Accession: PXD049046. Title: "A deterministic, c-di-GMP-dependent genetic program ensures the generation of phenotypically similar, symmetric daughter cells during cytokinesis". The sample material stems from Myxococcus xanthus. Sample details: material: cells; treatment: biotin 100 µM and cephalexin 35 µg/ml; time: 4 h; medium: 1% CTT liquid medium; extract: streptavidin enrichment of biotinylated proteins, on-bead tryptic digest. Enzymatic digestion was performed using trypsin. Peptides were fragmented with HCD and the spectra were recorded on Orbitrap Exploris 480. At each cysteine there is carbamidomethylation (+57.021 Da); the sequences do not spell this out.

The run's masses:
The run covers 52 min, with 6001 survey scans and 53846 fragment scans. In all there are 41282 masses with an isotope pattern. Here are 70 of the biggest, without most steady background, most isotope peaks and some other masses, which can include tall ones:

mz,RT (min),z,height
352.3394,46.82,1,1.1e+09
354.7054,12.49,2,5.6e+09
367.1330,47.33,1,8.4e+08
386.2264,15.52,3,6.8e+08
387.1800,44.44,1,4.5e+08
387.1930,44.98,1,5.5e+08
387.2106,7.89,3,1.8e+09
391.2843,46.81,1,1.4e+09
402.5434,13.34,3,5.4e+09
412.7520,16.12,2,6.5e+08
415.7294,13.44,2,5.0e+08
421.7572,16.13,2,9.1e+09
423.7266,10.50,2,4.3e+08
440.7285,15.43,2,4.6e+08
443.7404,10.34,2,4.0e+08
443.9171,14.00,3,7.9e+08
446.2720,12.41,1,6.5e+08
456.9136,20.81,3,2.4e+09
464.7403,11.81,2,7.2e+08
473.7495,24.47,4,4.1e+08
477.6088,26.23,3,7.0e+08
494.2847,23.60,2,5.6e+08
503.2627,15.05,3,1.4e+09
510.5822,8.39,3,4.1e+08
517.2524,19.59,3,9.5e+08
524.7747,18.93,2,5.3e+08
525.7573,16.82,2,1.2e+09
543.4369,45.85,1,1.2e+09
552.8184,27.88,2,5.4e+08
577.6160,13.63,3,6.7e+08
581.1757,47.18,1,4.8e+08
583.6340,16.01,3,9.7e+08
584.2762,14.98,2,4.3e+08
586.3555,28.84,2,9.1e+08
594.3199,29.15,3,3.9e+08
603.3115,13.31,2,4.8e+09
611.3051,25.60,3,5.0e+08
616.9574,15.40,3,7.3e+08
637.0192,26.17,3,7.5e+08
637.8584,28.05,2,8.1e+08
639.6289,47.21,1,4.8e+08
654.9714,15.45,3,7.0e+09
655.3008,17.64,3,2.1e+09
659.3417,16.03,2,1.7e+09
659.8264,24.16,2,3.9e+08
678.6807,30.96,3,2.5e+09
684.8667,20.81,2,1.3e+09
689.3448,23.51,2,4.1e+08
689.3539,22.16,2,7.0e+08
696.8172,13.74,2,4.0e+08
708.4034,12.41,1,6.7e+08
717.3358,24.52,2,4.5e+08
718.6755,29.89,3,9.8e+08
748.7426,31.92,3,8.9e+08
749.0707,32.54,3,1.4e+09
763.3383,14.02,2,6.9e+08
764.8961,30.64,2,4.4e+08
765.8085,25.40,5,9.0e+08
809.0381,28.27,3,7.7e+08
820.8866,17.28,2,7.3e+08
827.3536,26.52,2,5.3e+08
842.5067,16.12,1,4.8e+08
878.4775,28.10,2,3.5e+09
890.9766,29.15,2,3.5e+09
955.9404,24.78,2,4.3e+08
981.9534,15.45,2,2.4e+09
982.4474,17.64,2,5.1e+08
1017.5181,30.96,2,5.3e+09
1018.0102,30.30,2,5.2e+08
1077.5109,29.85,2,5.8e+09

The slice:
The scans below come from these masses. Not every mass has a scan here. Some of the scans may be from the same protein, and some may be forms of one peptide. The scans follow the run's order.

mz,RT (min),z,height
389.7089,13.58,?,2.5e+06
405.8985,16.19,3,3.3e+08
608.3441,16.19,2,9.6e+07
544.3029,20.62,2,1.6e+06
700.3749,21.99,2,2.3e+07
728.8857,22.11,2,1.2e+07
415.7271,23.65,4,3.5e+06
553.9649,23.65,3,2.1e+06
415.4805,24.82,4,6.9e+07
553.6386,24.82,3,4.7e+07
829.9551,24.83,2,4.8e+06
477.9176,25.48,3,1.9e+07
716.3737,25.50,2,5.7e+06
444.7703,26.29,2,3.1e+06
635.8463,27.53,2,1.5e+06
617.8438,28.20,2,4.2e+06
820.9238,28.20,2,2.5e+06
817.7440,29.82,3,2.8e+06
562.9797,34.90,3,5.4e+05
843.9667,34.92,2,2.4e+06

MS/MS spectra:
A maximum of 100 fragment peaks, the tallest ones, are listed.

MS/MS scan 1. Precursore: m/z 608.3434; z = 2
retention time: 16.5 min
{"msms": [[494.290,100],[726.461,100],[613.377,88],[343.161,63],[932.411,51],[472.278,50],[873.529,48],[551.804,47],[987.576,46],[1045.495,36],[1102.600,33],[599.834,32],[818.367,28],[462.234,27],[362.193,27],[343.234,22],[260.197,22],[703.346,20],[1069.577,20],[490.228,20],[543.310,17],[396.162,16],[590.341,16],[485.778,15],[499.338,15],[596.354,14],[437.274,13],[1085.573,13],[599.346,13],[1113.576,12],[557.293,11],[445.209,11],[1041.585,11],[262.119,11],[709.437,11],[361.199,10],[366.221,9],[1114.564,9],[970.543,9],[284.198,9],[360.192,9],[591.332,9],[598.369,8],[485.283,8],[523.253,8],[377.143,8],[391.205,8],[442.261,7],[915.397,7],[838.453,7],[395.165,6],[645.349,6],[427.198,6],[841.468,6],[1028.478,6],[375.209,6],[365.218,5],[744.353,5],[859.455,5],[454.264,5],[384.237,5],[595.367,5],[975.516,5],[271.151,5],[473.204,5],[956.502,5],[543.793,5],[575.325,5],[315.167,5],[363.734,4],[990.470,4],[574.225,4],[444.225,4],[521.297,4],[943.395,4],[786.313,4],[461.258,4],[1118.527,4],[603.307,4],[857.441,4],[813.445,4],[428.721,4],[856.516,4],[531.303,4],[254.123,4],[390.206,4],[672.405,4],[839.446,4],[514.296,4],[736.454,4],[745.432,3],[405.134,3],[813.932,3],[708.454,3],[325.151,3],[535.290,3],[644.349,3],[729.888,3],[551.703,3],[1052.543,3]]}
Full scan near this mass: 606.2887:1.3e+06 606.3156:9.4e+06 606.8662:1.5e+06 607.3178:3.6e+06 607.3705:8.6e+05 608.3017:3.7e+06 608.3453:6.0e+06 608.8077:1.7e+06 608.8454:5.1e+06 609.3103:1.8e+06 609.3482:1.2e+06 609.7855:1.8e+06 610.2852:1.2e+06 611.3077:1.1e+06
Top hit: LDNFINRPVK
Probability correct: 99%
Alternative assignments: none close
Source protein: Bifunctional ligase/repressor BirA (birA, P06709, Escherichia coli), a common contaminant
Interpreted peaks: int(NF) at 262.119 | int(NR) at 271.151 | a3 at 315.167 | b3-H2O at 325.151 | b3 at 343.161 | y3 at 343.234 | y6++ at 363.734 | int(DNF) at 377.143 | int(INR) at 384.237 | b7-NH3++ at 428.721 | a4 at 462.234 | b4-NH3 at 473.204 | y8-NH3++ at 485.778 | b4 at 490.228 | y8++ at 494.290 | y4 at 499.338 | int(FINR) at 531.303 | b9++ at 535.290 | y9++ at 551.804 | y5-NH3 at 596.354 | parent-H2O++ at 599.346 | parent-NH3++ at 599.834 | b5 at 603.307 | y5 at 613.377 | y6-NH3 at 709.437 | y6 at 726.461 | y7 at 873.529 | y8-NH3 at 970.543 | y8 at 987.576 | a9 at 1041.585 | b9-NH3 at 1052.543 | b9 at 1069.577 | y9-NH3 at 1085.573 | y9 at 1102.600

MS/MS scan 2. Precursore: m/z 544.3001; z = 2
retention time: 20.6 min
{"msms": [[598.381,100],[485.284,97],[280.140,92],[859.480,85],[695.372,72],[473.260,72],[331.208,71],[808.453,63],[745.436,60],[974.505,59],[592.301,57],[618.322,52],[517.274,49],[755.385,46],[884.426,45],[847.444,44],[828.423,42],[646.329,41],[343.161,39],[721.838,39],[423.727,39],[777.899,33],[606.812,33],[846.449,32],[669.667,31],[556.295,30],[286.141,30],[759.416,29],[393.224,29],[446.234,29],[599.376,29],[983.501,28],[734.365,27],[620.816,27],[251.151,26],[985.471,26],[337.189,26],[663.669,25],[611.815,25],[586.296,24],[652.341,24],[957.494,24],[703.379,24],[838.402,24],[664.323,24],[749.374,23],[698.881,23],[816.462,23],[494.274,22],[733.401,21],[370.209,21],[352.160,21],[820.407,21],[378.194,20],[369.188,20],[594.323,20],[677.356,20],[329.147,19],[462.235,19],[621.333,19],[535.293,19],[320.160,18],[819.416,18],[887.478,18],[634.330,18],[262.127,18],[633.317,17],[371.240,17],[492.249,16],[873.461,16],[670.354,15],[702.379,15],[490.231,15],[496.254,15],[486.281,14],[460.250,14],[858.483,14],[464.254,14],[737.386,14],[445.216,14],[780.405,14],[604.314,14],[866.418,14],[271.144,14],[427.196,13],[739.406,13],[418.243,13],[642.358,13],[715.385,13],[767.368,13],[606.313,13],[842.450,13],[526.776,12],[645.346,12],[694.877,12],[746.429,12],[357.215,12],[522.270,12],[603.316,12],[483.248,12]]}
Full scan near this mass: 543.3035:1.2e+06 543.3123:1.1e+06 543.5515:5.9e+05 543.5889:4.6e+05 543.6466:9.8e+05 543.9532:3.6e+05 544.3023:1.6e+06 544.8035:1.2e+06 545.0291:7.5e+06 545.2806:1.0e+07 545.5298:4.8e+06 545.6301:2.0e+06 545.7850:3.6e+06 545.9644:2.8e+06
Relative to scan 1, the neutral mass is about 128.09 Da lighter. Shared peaks include scan 1's b3, b4 and b5. Shifted by that mass: that scan's y5 to 485.284 (y4 here), y7 to 745.436 (y6 here), y8 to 859.480 (y7 here), y9 to 974.505 (y8 here).
Top hit: LDNFINRPV
Probability correct: 99%
Alternative assignments: none close
Source protein: Bifunctional ligase/repressor BirA (birA, P06709, Escherichia coli), a common contaminant
Interpreted peaks: b3 at 343.161 | y3 at 371.240 | a4 at 462.235 | y4 at 485.284 | b4 at 490.231 | parent-H2O++ at 535.293 | b5 at 603.316 | y6 at 745.436 | y7-NH3 at 842.450 | y7 at 859.480 | b7 at 873.461 | y8 at 974.505

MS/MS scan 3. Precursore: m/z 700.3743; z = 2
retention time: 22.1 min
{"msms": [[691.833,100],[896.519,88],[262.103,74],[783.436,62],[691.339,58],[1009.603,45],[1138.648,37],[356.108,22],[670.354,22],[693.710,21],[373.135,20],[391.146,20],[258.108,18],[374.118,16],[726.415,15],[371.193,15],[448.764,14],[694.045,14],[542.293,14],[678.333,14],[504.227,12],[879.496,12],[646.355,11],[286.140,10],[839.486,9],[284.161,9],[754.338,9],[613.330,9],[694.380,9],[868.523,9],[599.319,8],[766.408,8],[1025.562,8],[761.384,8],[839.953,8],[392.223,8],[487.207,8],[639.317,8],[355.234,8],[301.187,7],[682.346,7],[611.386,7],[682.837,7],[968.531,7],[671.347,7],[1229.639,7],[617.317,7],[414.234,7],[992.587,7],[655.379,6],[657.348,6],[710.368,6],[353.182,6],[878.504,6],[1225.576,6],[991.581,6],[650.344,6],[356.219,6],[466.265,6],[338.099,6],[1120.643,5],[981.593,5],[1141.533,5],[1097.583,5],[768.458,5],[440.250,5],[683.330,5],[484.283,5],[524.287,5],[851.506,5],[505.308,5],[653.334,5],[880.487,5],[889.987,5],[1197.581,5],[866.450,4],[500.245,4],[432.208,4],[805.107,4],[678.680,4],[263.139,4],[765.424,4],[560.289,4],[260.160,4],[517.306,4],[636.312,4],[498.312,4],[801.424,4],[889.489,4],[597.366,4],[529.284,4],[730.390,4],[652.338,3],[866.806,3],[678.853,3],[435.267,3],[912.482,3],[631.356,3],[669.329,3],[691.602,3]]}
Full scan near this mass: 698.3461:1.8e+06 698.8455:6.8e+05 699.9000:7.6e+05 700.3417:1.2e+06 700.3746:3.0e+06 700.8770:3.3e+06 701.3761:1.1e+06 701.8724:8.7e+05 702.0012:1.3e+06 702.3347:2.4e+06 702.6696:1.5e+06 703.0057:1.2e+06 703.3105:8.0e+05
Top hit: GIDKQGALLLEQD
Probability correct: 99%
Alternative assignments: none close
Source protein: Bifunctional ligase/repressor BirA (birA, P06709, Escherichia coli), a common contaminant
Interpreted peaks: int(EQ) at 258.108 | y2 at 262.103 | b3 at 286.140 | int(LEQ-H2O) at 353.182 | int(GALL) at 355.234 | int(LLE) at 356.219 | int(LEQ) at 371.193 | y3-H2O at 373.135 | y3-NH3 at 374.118 | y3 at 391.146 | b8++ at 392.223 | b4 at 414.234 | b9-NH3++ at 440.250 | b9++ at 448.764 | y4-NH3 at 487.207 | y4 at 504.227 | b10++ at 505.308 | b5-H2O at 524.287 | b5 at 542.293 | b6 at 599.319 | y5 at 617.317 | b7-H2O at 652.338 | b7 at 670.354 | y6 at 730.390 | b8-H2O at 765.424 | b8-NH3 at 766.408 | b8 at 783.436 | a9 at 868.523 | b9-H2O at 878.504 | b9-NH3 at 879.496 | b9 at 896.519 | b10-NH3 at 992.587 | b10 at 1009.603 | y10-NH3 at 1097.583 | b11-H2O at 1120.643 | b11 at 1138.648 | y11 at 1229.639

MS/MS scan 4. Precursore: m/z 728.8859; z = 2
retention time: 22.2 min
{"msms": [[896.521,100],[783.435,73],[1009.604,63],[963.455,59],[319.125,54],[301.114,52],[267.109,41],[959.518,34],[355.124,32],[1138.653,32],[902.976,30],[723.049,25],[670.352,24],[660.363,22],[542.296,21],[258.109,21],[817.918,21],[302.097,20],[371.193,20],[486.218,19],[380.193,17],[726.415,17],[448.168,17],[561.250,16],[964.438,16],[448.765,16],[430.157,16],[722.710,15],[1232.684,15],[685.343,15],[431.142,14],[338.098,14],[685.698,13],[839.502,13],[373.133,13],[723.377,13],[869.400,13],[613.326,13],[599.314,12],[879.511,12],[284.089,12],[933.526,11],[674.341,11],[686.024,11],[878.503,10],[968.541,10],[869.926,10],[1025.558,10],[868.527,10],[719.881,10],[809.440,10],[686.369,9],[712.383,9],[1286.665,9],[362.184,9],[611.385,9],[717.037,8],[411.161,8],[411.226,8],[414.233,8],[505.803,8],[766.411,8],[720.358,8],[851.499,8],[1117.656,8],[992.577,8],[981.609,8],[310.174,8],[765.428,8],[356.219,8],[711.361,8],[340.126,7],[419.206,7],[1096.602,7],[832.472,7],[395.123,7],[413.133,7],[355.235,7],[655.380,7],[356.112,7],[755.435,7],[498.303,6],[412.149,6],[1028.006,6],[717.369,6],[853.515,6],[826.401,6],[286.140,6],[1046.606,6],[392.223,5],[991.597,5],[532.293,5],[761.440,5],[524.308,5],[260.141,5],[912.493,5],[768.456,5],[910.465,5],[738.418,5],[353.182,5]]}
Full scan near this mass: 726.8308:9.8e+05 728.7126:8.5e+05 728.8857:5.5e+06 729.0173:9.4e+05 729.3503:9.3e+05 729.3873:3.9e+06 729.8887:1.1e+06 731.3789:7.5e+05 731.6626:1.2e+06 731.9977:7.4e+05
Relative to scan 3, this peptide measures about 57.02 Da heavier. Recurring here: that scan's b6, b7, b8, b8++, b9, b9++, b10 and b11. Moved by the same mass: scan 3's y2 to 319.125 (y3 here), y3 to 448.168 (y4 here), y4 to 561.250 (y5 here), y5 to 674.341 (y6 here), y11 to 1286.665 (y12 here).
Top hit: GIDKQGALLLEQDG
Probability correct: 99%
Alternative assignments: none close
Source protein: Bifunctional ligase/repressor BirA (birA, P06709, Escherichia coli), a common contaminant
Interpreted peaks: int(EQ) at 258.109 | b3 at 286.140 | y3-H2O at 301.114 | y3-NH3 at 302.097 | y3 at 319.125 | int(LEQ-H2O) at 353.182 | int(EQD-H2O) at 355.124 | int(GALL) at 355.235 | int(LLE) at 356.219 | int(LEQ) at 371.193 | int(EQD) at 373.133 | b8++ at 392.223 | b4 at 414.233 | y4-H2O at 430.157 | y4-NH3 at 431.142 | y4 at 448.168 | b9++ at 448.765 | int(LEQD) at 486.218 | b5 at 542.296 | y5 at 561.250 | b6 at 599.314 | b7 at 670.352 | y6 at 674.341 | parent-H2O++ at 719.881 | b8-H2O at 765.428 | b8-NH3 at 766.411 | b8 at 783.435 | a9 at 868.527 | b9-H2O at 878.503 | b9 at 896.521 | a10 at 981.609 | b10-H2O at 991.597 | b10-NH3 at 992.577 | b10 at 1009.604 | b11 at 1138.653 | y12 at 1286.665

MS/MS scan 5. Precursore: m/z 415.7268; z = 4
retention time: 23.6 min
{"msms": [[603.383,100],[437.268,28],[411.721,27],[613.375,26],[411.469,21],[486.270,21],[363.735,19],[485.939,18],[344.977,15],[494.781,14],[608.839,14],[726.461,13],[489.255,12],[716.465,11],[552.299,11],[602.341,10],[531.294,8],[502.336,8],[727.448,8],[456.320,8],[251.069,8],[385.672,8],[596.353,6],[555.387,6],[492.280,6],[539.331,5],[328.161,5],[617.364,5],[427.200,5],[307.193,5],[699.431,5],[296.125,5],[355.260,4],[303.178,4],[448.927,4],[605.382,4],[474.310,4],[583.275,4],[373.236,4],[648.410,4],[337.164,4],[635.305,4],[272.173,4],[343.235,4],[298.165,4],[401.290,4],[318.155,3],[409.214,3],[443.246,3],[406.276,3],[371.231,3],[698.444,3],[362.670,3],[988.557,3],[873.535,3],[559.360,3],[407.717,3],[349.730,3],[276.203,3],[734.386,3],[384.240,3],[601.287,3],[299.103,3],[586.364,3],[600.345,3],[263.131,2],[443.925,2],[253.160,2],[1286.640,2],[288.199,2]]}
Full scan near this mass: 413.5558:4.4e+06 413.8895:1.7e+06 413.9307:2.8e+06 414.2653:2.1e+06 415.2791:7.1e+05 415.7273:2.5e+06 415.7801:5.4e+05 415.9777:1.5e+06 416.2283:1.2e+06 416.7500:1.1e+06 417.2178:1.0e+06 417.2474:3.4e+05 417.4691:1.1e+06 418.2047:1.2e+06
Relative to scan 1, this peptide measures about 444.21 Da heavier. The peaks in common include that scan's y3, y5, y6, y6++ and y7.
Top hit: WEKLDN[Deamidated]FINRPVK
Probability correct: 99%
Alternative assignments: none close
Source protein: Bifunctional ligase/repressor BirA (birA, P06709, Escherichia coli), a common contaminant
Interpreted peaks: y5++ at 307.193 | b5-NH3++ at 328.161 | y3 at 343.235 | y6++ at 363.735 | int(EKL) at 371.231 | b6-NH3++ at 385.672 | parent-NH3++++ at 411.469 | parent-NH3++++ M+1 at 411.721 | b3-NH3 at 427.200 | y7++ at 437.268 | y11+++ at 448.927 | y8-NH3++ at 486.270 | y8++ at 494.781 | y9++ at 552.299 | y5-NH3 at 596.353 | y10++ at 608.839 | y5 at 613.375 | y6 at 726.461 | y7 at 873.535 | y8 at 988.557

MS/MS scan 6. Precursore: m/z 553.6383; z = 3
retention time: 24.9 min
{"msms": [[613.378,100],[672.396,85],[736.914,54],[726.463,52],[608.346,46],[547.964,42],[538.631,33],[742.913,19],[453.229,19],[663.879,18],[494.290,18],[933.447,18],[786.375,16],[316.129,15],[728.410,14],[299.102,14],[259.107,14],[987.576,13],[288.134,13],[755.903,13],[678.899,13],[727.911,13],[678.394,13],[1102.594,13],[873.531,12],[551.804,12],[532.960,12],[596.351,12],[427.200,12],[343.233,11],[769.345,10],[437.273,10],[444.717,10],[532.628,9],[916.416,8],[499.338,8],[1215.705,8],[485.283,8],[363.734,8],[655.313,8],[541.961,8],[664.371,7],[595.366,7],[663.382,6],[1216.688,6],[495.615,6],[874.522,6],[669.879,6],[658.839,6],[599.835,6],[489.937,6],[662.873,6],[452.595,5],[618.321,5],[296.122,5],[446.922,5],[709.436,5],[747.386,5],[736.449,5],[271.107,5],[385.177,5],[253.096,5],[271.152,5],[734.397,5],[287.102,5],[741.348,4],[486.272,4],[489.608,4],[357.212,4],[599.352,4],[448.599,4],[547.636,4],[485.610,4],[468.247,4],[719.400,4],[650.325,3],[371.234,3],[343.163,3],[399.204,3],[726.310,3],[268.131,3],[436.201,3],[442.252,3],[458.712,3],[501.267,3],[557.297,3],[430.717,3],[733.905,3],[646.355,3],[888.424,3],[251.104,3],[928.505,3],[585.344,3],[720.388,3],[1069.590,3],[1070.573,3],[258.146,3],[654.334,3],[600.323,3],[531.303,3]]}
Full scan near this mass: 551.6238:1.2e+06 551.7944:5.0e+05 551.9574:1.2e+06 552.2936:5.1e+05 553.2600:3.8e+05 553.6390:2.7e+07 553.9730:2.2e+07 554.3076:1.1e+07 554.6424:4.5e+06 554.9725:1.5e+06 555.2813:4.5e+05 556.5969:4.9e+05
Relative to scan 5, the neutral mass is about 0.99 Da lighter. The peaks in common include scan 5's y3, y5, y6, y6++, y7 and y7++. Moved by the same mass, divided by the ion's charge: that scan's y8 to 987.576, y8++ to 494.290, y9++ to 551.804, y10++ to 608.346, y11+++ to 448.599.
Top hit: WEKLDNFINRPVK
Probability correct: 99%
Alternative assignments: none close
Source protein: Bifunctional ligase/repressor BirA (birA, P06709, Escherichia coli), a common contaminant
Interpreted peaks: int(EK) at 258.146 | int(NR) at 271.152 | a2 at 288.134 | b2 at 316.129 | int(LDN) at 343.163 | y3 at 343.233 | int(KLD) at 357.212 | y6++ at 363.734 | b6-NH3++ at 385.177 | b3-NH3 at 427.200 | y7++ at 437.273 | y11+++ at 448.599 | b7-NH3++ at 458.712 | y8++ at 494.290 | y4 at 499.338 | int(FINR) at 531.303 | parent-H2O+++ at 547.636 | parent-NH3+++ at 547.964 | y9++ at 551.804 | y5-NH3 at 596.351 | y10-NH3++ at 599.835 | y10++ at 608.346 | y5 at 613.378 | b10-NH3++ at 650.325 | b5-H2O at 654.334 | b5-NH3 at 655.313 | b10++ at 658.839 | y11-H2O++ at 663.382 | y11-NH3++ at 663.879 | y11++ at 672.396 | y6-NH3 at 709.436 | y6 at 726.463 | y12-H2O++ at 727.911 | y12-NH3++ at 728.410 | y12++ at 736.914 | b6-NH3 at 769.345 | b6 at 786.375 | y7 at 873.531 | b7-NH3 at 916.416 | b7 at 933.447 | y8 at 987.576 | y9 at 1102.594

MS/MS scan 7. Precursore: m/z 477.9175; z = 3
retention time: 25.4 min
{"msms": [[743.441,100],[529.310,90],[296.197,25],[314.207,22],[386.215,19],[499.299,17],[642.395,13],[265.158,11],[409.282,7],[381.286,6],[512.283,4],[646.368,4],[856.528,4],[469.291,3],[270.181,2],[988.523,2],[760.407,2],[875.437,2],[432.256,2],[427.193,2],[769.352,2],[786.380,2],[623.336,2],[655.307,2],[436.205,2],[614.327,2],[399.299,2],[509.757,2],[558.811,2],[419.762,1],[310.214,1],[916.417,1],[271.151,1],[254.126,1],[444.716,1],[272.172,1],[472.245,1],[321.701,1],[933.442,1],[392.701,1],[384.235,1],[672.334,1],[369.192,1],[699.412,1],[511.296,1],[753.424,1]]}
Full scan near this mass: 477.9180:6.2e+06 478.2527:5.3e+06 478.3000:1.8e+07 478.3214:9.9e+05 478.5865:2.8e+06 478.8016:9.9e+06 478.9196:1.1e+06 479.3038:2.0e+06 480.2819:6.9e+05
Compared with scan 6, this peptide measures about 227.16 Da lighter. Shared peaks include that scan's b6 and b7. Moved by the same mass: that scan's y4 to 272.172 (y2 here), y5 to 386.215 (y3 here), y6 to 499.299 (y4 here), y7 to 646.368 (y5 here), y8 to 760.407 (y6 here).
Top hit: WEKLDNFINRP
Probability correct: 99%
Alternative assignments: none close
Source protein: Bifunctional ligase/repressor BirA (birA, P06709, Escherichia coli), a common contaminant
Interpreted peaks: y2 at 272.172 | y3-NH3 at 369.192 | y3 at 386.215 | b3-NH3 at 427.193 | parent-NH3+++ at 472.245 | y4 at 499.299 | y9++ at 558.811 | y10-H2O++ at 614.327 | y10++ at 623.336 | y5 at 646.368 | b5-NH3 at 655.307 | b5 at 672.334 | y6 at 760.407 | b6-NH3 at 769.352 | b6 at 786.380 | y7 at 875.437 | b7-NH3 at 916.417 | b7 at 933.442 | y8 at 988.523

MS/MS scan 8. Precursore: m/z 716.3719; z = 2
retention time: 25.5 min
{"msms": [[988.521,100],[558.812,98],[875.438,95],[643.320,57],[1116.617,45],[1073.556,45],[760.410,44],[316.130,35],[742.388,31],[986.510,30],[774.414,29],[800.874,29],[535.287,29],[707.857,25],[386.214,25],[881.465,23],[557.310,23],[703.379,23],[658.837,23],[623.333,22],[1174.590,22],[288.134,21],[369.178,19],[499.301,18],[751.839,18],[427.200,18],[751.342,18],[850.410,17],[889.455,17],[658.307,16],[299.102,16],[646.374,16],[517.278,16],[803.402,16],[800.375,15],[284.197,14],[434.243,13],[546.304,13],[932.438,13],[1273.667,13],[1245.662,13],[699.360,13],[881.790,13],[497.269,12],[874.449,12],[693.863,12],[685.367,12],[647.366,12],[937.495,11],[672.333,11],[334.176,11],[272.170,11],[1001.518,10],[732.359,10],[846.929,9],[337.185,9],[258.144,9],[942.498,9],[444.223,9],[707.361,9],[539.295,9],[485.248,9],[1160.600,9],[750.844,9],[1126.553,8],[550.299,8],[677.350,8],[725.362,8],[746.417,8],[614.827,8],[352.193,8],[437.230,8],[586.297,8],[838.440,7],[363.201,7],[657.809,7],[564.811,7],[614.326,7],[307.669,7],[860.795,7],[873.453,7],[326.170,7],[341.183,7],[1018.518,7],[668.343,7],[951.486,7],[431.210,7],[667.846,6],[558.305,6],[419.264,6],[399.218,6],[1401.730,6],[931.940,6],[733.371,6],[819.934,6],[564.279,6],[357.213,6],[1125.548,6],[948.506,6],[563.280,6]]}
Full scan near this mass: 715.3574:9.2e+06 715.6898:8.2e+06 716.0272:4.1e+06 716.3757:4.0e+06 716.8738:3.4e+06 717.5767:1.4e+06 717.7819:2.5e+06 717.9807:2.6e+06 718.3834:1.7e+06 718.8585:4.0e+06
The same neutral mass as scan 7, at another charge and at about the same time. Recurring here: that scan's y3, y4, y5, y6, y7, y8, y9++ and y10++.
Top hit: WEKLDNFINRP
Probability correct: 99%
Alternative assignments: none close
Source protein: Bifunctional ligase/repressor BirA (birA, P06709, Escherichia coli), a common contaminant
Interpreted peaks: int(EK) at 258.144 | y2 at 272.170 | a2 at 288.134 | b2 at 316.130 | int(KLD) at 357.213 | y3 at 386.214 | b3-NH3 at 427.200 | b3 at 444.223 | y4 at 499.301 | b4-H2O at 539.295 | y9-NH3++ at 550.299 | b4 at 557.310 | y9++ at 558.812 | y10-H2O++ at 614.326 | y10-NH3++ at 614.827 | y10++ at 623.333 | y5 at 646.374 | b10++ at 658.837 | b5 at 672.333 | parent-H2O++ at 707.361 | parent-NH3++ at 707.857 | y6 at 760.410 | y7 at 875.438 | y8 at 988.521 | y9 at 1116.617 | y10 at 1245.662

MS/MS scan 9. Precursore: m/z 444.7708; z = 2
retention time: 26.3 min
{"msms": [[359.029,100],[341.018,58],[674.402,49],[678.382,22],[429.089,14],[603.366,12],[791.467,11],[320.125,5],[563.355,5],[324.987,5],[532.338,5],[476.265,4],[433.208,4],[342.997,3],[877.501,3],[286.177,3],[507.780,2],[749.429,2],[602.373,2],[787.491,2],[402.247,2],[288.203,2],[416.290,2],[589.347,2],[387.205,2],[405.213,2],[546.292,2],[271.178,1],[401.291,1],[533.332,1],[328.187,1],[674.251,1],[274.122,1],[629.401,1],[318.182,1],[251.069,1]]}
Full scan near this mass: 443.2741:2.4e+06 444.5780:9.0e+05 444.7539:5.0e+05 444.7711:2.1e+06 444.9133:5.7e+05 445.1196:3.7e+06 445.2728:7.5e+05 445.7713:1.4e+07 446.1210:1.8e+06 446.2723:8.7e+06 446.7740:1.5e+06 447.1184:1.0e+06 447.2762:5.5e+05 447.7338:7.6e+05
Top hit: TLAAMLIR
Probability correct: 99%
Alternative assignments: none close
Source protein: Bifunctional ligase/repressor BirA (birA, P06709, Escherichia coli), a common contaminant
Interpreted peaks: y2-NH3 at 271.178 | int(AAM) at 274.122 | b3 at 286.177 | y2 at 288.203 | int(LAAM) at 387.205 | y3 at 401.291 | y4 at 532.338 | y5 at 603.366 | y6 at 674.402 | y7 at 787.491

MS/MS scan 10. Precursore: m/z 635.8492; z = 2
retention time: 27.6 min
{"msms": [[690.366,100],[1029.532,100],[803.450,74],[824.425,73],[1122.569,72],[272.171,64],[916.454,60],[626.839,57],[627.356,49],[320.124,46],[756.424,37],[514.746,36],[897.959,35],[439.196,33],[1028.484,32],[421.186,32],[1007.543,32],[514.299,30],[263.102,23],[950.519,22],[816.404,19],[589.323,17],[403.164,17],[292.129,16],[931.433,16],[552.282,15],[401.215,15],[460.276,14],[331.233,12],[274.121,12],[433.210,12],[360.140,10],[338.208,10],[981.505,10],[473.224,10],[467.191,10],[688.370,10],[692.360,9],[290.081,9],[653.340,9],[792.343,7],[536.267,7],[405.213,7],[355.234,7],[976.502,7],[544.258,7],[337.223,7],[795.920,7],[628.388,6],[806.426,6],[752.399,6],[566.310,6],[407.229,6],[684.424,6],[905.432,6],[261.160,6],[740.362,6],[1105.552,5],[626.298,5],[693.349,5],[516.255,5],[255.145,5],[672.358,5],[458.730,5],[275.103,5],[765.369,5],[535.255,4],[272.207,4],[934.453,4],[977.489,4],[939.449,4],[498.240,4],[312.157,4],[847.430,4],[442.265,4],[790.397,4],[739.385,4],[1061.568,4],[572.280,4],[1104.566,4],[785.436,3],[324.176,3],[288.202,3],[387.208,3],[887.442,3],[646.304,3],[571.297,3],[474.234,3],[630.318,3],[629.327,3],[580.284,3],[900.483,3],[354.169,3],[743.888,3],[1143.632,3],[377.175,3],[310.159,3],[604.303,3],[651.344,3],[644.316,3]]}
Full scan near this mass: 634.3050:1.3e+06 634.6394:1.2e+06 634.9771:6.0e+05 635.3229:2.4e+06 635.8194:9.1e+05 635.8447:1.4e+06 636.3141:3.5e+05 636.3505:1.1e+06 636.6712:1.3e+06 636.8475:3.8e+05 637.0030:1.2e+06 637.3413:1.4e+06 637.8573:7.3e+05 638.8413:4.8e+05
Top hit: QILCEILEPR
Probability correct: 90%
Alternative assignments: none close
Source protein: Cell division protein FtsA (ftsA, A0AAE6G4H3)
Interpreted peaks: y2-NH3 at 255.145 | y2 at 272.171 | b3-H2O at 337.223 | b3-NH3 at 338.208 | b3 at 355.234 | int(ILC) at 387.208 | y3 at 401.215 | int(LCE) at 403.164 | y7++ at 458.730 | b4-NH3 at 498.240 | y4 at 514.299 | b5-H2O at 626.298 | parent-H2O++ at 626.839 | b5 at 644.316 | b6-H2O at 739.385 | b6-NH3 at 740.362 | y6 at 756.424 | y7 at 916.454 | b8-H2O at 981.505 | y8 at 1029.532
Probably mixed in: FNGFITEELAK/2 at m/z 634.83, with y3 at 331.233 | y4 at 460.276 | y5 at 589.323 | y6 at 690.366 | y7 at 803.450 | y8 at 950.519 | y9 at 1007.543

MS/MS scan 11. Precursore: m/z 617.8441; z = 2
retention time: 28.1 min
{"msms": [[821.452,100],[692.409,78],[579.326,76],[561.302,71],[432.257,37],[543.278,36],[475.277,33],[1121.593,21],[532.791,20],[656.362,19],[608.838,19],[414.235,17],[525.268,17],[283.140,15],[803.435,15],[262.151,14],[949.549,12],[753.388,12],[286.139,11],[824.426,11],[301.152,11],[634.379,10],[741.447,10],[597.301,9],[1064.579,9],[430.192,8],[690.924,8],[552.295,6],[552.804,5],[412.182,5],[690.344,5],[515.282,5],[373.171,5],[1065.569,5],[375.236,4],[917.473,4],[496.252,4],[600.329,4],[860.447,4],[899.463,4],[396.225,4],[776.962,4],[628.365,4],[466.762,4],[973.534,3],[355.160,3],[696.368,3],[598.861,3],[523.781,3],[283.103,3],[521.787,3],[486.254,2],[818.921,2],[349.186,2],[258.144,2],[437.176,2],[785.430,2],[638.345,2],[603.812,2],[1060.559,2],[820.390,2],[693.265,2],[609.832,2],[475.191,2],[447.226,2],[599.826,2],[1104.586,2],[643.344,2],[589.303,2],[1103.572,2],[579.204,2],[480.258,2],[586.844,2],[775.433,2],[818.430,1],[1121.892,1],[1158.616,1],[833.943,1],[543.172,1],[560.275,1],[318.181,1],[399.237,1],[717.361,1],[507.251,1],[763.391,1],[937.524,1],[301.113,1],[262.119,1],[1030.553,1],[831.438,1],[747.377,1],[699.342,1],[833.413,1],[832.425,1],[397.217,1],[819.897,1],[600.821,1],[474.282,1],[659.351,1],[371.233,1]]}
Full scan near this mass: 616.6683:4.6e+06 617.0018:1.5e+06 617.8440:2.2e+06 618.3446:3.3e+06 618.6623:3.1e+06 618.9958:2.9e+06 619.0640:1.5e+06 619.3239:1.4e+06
Top hit: IGDKEIFGISR
Probability correct: 99%
Alternative assignments: none close
Source protein: Bifunctional ligase/repressor BirA (birA, P06709, Escherichia coli), a common contaminant
Interpreted peaks: a3 at 258.144 | y2 at 262.151 | b3 at 286.139 | int(GDK) at 301.152 | int(IFG) at 318.181 | int(DKE-H2O) at 355.160 | int(DKE) at 373.171 | y3 at 375.236 | b4-H2O at 396.225 | b4 at 414.235 | int(GDKE) at 430.192 | y4 at 432.257 | int(EIFG) at 447.226 | y8-NH3++ at 466.762 | y8++ at 475.277 | int(DKEI) at 486.254 | a5 at 515.282 | b10-H2O++ at 521.787 | y9-H2O++ at 523.781 | b5-H2O at 525.268 | y9++ at 532.791 | b5 at 543.278 | y10-H2O++ at 552.295 | y10++ at 561.302 | y5 at 579.326 | parent-H2O++ at 608.838 | a6 at 628.365 | b6-H2O at 638.345 | b6 at 656.362 | y6 at 692.409 | a7 at 775.433 | b7 at 803.435 | y7 at 821.452 | b8 at 860.447 | y8 at 949.549 | b9 at 973.534 | b10 at 1060.559 | y9 at 1064.579 | y10 at 1121.593

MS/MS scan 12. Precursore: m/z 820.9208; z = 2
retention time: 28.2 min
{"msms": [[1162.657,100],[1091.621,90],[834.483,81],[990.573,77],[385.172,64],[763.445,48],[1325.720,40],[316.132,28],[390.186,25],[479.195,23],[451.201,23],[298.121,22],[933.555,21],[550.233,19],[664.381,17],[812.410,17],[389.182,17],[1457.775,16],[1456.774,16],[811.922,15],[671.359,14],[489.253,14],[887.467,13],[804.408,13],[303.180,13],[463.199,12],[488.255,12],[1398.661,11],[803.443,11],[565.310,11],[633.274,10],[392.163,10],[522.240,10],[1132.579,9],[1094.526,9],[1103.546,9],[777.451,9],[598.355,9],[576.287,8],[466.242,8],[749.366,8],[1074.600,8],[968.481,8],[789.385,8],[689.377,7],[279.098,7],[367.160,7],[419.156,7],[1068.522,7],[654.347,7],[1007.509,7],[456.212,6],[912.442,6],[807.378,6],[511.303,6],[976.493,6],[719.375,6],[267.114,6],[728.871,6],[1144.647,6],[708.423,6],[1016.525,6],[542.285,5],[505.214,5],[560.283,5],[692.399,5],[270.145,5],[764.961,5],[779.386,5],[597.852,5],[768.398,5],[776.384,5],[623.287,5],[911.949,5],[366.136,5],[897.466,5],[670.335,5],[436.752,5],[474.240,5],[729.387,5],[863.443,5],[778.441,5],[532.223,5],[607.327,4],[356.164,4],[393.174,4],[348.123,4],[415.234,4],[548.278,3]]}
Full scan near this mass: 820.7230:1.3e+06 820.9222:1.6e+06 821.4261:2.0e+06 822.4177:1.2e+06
Top hit: SPMYATGVGLVVYGAR
Probability correct: 90%
Alternative assignments: none close
Source protein: Cell division protein FtsA (ftsA, A0AAE6G4H3)
Interpreted peaks: b3-H2O at 298.121 | y3 at 303.180 | b3 at 316.132 | int(PMY) at 392.163 | int(YATG) at 393.174 | a4 at 451.201 | int(PMYA) at 463.199 | y4 at 466.242 | b4 at 479.195 | a5 at 522.240 | b5-H2O at 532.223 | y5-NH3 at 548.278 | b5 at 550.233 | y5 at 565.310 | b6-H2O at 633.274 | y6 at 664.381 | y15-H2O++ at 768.398 | b8 at 807.378 | parent-H2O++ at 811.922 | parent-NH3++ at 812.410 | y8 at 834.483 | y9 at 933.555 | y10 at 990.573 | y11-NH3 at 1074.600 | y11 at 1091.621 | y12-H2O at 1144.647 | y12 at 1162.657 | y13 at 1325.720 | y14 at 1456.774 | y14 M+1 at 1457.775

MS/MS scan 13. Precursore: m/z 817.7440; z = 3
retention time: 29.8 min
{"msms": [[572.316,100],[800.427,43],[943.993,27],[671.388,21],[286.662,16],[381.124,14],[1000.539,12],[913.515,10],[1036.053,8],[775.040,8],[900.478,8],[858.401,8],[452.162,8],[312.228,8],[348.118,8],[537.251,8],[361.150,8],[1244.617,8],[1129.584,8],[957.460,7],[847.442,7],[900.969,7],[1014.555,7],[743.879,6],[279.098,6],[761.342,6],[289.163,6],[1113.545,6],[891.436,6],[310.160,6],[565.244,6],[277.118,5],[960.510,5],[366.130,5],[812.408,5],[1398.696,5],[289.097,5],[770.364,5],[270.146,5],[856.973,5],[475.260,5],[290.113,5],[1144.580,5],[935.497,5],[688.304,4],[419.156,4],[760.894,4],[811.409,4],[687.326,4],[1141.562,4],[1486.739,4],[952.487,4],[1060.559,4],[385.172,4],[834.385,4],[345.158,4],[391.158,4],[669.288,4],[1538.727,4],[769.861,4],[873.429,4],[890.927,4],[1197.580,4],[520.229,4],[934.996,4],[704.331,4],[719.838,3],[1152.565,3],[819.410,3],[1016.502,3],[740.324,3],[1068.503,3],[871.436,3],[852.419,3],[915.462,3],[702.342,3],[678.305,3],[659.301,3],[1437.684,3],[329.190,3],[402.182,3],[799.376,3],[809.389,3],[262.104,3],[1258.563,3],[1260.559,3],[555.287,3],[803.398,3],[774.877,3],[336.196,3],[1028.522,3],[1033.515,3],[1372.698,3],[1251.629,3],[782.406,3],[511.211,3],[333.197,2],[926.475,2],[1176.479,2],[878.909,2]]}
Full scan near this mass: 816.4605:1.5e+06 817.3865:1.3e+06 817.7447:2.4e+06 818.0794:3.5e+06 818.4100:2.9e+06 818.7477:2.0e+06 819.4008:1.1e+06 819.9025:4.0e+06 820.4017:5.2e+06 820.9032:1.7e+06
Top hit: YGCALSSLINKDDTIEVPSVGGR
Probability correct: 99%
Alternative assignments: none close
Source protein: Cell division protein FtsA (ftsA, A0AAE6G4H3)
Interpreted peaks: y6++ at 286.662 | int(GCA) at 289.097 | y3 at 289.163 | y7++ at 336.196 | int(CAL) at 345.158 | b3 at 381.124 | int(GCAL) at 402.182 | b4 at 452.162 | y5 at 475.260 | a5 at 537.251 | y6-NH3 at 555.287 | b5 at 565.244 | y6 at 572.316 | y7 at 671.388 | y14++ at 743.879 | b14-NH3++ at 761.342 | b14++ at 769.861 | b14++ M+1 at 770.364 | y8-H2O at 782.406 | y8 at 800.427 | b8-H2O at 834.385 | y16++ at 856.973 | b16++ at 890.927 | b16++ M+1 at 891.436 | y17++ at 900.478 | y9 at 913.515 | y18-H2O++ at 934.996 | y18-H2O++ M+1 at 935.497 | y18++ at 943.993 | y19++ at 1000.539 | y10 at 1014.555 | y20++ at 1036.053 | y11 at 1129.584 | y22++ at 1144.580 | y12 at 1244.617 | y13 at 1372.698 | b13 at 1437.684 | y14 at 1486.739 | b14 at 1538.727

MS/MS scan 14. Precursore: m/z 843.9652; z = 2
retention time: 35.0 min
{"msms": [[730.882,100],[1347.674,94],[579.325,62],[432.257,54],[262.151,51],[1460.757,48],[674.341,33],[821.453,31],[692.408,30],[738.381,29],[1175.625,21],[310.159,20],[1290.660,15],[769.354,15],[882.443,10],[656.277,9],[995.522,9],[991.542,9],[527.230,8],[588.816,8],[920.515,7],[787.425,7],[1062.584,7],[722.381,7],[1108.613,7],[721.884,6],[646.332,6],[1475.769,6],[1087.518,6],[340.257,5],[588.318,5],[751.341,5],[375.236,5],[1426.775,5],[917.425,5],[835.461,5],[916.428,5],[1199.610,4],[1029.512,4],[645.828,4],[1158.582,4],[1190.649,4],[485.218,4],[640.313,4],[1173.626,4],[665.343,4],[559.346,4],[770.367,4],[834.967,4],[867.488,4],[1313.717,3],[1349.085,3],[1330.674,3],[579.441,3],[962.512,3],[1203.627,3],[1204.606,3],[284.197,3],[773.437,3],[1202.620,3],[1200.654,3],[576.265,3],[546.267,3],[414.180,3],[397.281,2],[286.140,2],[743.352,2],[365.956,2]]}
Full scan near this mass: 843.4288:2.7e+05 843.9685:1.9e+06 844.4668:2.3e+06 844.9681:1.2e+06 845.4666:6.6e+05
Against scan 11, this peptide measures about 452.24 Da heavier. Recurring here: that scan's y2, y3, y4, y5, y6 and y7. Moved by the same mass, divided by the ion's charge: scan 11's b5 to 995.522 (b7 here), b6 to 1108.613 (b8 here), y10++ to 787.425 (y12++ here).
Top hit: LIIGDK[Biotin]EIFGISR
Probability correct: 90%
Alternative assignments: none close
Source protein: Bifunctional ligase/repressor BirA (birA, P06709, Escherichia coli), a common contaminant
Interpreted peaks: y2 at 262.151 | int(IIG) at 284.197 | int(IGD) at 286.140 | b3 at 340.257 | y3 at 375.236 | b4 at 397.281 | y4 at 432.257 | int(GDK[Biotin]) at 527.230 | y5 at 579.325 | y8++ at 588.318 | int(IGDK[Biotin]) at 640.313 | y9++ at 645.828 | y9++ M+1 at 646.332 | y10++ at 674.341 | y6 at 692.408 | y11-H2O++ at 721.884 | y11-H2O++ M+1 at 722.381 | y11++ at 730.882 | y12++ at 787.425 | y7 at 821.453 | parent-H2O++ at 834.967 | parent-NH3++ at 835.461 | b7 at 995.522 | b8 at 1108.613 | y8 at 1175.625 | y9 at 1290.660 | y10 at 1347.674 | y11 at 1460.757

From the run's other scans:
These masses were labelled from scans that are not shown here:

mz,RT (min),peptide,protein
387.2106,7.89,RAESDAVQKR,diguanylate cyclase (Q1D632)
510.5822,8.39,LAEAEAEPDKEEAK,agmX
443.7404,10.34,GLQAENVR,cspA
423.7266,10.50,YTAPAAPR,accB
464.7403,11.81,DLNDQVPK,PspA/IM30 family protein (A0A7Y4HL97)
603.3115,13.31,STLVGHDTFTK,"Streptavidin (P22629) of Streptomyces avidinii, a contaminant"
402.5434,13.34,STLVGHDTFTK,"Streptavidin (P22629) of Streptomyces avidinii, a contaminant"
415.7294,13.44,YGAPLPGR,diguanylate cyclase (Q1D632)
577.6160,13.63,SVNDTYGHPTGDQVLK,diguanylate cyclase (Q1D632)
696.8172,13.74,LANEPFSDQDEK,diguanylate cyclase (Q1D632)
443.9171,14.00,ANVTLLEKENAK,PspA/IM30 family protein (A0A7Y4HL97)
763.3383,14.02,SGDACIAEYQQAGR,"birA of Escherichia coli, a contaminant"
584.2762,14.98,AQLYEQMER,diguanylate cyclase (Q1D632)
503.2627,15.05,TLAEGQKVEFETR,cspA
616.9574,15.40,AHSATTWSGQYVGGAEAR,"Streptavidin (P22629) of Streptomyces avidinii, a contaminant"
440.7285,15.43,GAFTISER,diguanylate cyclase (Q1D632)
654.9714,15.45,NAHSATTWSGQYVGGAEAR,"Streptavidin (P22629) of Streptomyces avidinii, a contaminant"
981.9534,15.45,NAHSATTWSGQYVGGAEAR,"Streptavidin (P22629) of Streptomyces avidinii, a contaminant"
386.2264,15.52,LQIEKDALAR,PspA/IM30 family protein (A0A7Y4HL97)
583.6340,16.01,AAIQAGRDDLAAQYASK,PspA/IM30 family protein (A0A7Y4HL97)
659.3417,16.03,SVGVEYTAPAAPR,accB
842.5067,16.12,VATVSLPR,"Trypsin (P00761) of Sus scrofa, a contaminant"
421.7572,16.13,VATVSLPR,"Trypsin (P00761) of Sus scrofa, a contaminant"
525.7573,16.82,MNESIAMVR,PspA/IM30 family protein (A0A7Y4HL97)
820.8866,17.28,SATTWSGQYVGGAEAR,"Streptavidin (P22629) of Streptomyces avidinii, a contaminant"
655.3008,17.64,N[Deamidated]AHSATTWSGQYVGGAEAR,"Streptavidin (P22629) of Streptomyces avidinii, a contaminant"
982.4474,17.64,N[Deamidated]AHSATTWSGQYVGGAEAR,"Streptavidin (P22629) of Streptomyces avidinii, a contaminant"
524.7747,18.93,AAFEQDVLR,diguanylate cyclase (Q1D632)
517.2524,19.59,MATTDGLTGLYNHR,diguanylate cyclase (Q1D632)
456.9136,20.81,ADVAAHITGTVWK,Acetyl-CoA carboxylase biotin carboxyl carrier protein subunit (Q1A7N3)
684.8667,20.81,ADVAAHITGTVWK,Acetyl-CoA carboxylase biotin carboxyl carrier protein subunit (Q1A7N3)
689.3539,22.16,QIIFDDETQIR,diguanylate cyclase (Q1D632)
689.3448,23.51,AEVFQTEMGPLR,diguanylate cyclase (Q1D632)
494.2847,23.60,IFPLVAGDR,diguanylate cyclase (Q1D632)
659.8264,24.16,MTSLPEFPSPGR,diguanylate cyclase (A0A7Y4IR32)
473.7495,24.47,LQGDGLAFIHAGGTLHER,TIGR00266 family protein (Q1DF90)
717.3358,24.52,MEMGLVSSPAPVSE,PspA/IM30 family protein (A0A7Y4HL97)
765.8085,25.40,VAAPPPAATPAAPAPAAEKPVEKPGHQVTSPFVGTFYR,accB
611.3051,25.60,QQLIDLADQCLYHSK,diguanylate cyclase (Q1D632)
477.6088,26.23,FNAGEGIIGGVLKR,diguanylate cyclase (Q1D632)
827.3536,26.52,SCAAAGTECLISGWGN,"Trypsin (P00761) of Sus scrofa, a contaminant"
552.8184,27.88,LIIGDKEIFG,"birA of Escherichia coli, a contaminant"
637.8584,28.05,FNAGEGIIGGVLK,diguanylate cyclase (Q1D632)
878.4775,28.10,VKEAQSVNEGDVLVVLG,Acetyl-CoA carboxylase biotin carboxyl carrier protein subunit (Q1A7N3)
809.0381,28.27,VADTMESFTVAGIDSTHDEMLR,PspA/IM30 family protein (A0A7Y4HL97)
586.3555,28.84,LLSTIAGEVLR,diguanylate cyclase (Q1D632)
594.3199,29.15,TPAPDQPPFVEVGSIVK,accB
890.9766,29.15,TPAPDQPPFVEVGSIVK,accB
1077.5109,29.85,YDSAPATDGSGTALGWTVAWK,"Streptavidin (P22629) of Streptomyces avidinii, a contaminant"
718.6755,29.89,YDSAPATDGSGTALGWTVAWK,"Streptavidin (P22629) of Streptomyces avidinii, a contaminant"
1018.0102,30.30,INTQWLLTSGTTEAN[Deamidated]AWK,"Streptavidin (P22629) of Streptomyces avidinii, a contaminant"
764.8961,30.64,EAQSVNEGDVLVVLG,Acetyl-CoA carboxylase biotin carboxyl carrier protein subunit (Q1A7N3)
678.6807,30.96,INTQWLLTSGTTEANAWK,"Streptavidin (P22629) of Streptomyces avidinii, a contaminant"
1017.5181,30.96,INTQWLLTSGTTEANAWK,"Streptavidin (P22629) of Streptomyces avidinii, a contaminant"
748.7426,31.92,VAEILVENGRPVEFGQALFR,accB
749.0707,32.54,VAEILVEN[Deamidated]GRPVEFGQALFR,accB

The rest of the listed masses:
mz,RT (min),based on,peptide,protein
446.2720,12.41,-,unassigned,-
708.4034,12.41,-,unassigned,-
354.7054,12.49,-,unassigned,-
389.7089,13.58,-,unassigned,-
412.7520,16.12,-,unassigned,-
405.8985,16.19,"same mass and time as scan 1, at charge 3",LDNFINRPVK,"birA of Escherichia coli, a contaminant"
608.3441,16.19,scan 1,LDNFINRPVK,"birA of Escherichia coli, a contaminant"
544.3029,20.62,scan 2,LDNFINRPV,"birA of Escherichia coli, a contaminant"
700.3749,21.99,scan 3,GIDKQGALLLEQD,"birA of Escherichia coli, a contaminant"
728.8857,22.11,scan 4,GIDKQGALLLEQDG,"birA of Escherichia coli, a contaminant"
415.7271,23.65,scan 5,WEKLDN[Deamidated]FINRPVK,"birA of Escherichia coli, a contaminant"
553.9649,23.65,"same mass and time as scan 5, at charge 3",WEKLDN[Deamidated]FINRPVK,"birA of Escherichia coli, a contaminant"
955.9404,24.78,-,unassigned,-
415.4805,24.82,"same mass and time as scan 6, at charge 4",WEKLDNFINRPVK,"birA of Escherichia coli, a contaminant"
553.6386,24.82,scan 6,WEKLDNFINRPVK,"birA of Escherichia coli, a contaminant"
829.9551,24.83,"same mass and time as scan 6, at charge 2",WEKLDNFINRPVK,"birA of Escherichia coli, a contaminant"
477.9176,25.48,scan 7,WEKLDNFINRP,"birA of Escherichia coli, a contaminant"
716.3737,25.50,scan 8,WEKLDNFINRP,"birA of Escherichia coli, a contaminant"
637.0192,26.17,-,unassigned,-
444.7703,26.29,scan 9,TLAAMLIR,"birA of Escherichia coli, a contaminant"
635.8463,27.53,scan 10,QILCEILEPR,ftsA
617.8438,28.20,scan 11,IGDKEIFGISR,"birA of Escherichia coli, a contaminant"
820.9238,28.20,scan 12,SPMYATGVGLVVYGAR,ftsA
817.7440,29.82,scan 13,YGCALSSLINKDDTIEVPSVGGR,ftsA
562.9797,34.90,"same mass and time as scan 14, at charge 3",LIIGDK[Biotin]EIFGISR,"birA of Escherichia coli, a contaminant"
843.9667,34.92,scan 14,LIIGDK[Biotin]EIFGISR,"birA of Escherichia coli, a contaminant"
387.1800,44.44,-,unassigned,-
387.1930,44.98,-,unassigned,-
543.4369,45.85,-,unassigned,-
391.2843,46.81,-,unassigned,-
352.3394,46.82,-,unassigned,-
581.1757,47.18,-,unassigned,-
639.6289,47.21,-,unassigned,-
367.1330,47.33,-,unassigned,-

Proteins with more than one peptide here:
- Scans 1, 2, 3, 4, 5, 6, 7, 8, 9, 11 and 14: 9 peptides of Bifunctional ligase/repressor BirA (birA, P06709, Escherichia coli), a common contaminant. These scans cover residues 237-244 and 265-304 of its 321 residues.
- Scans 10, 12 and 13: 3 peptides of Cell division protein FtsA (ftsA, A0AAE6G4H3). These scans cover residues 260-282, 290-299 and 365-380 of its 410 residues.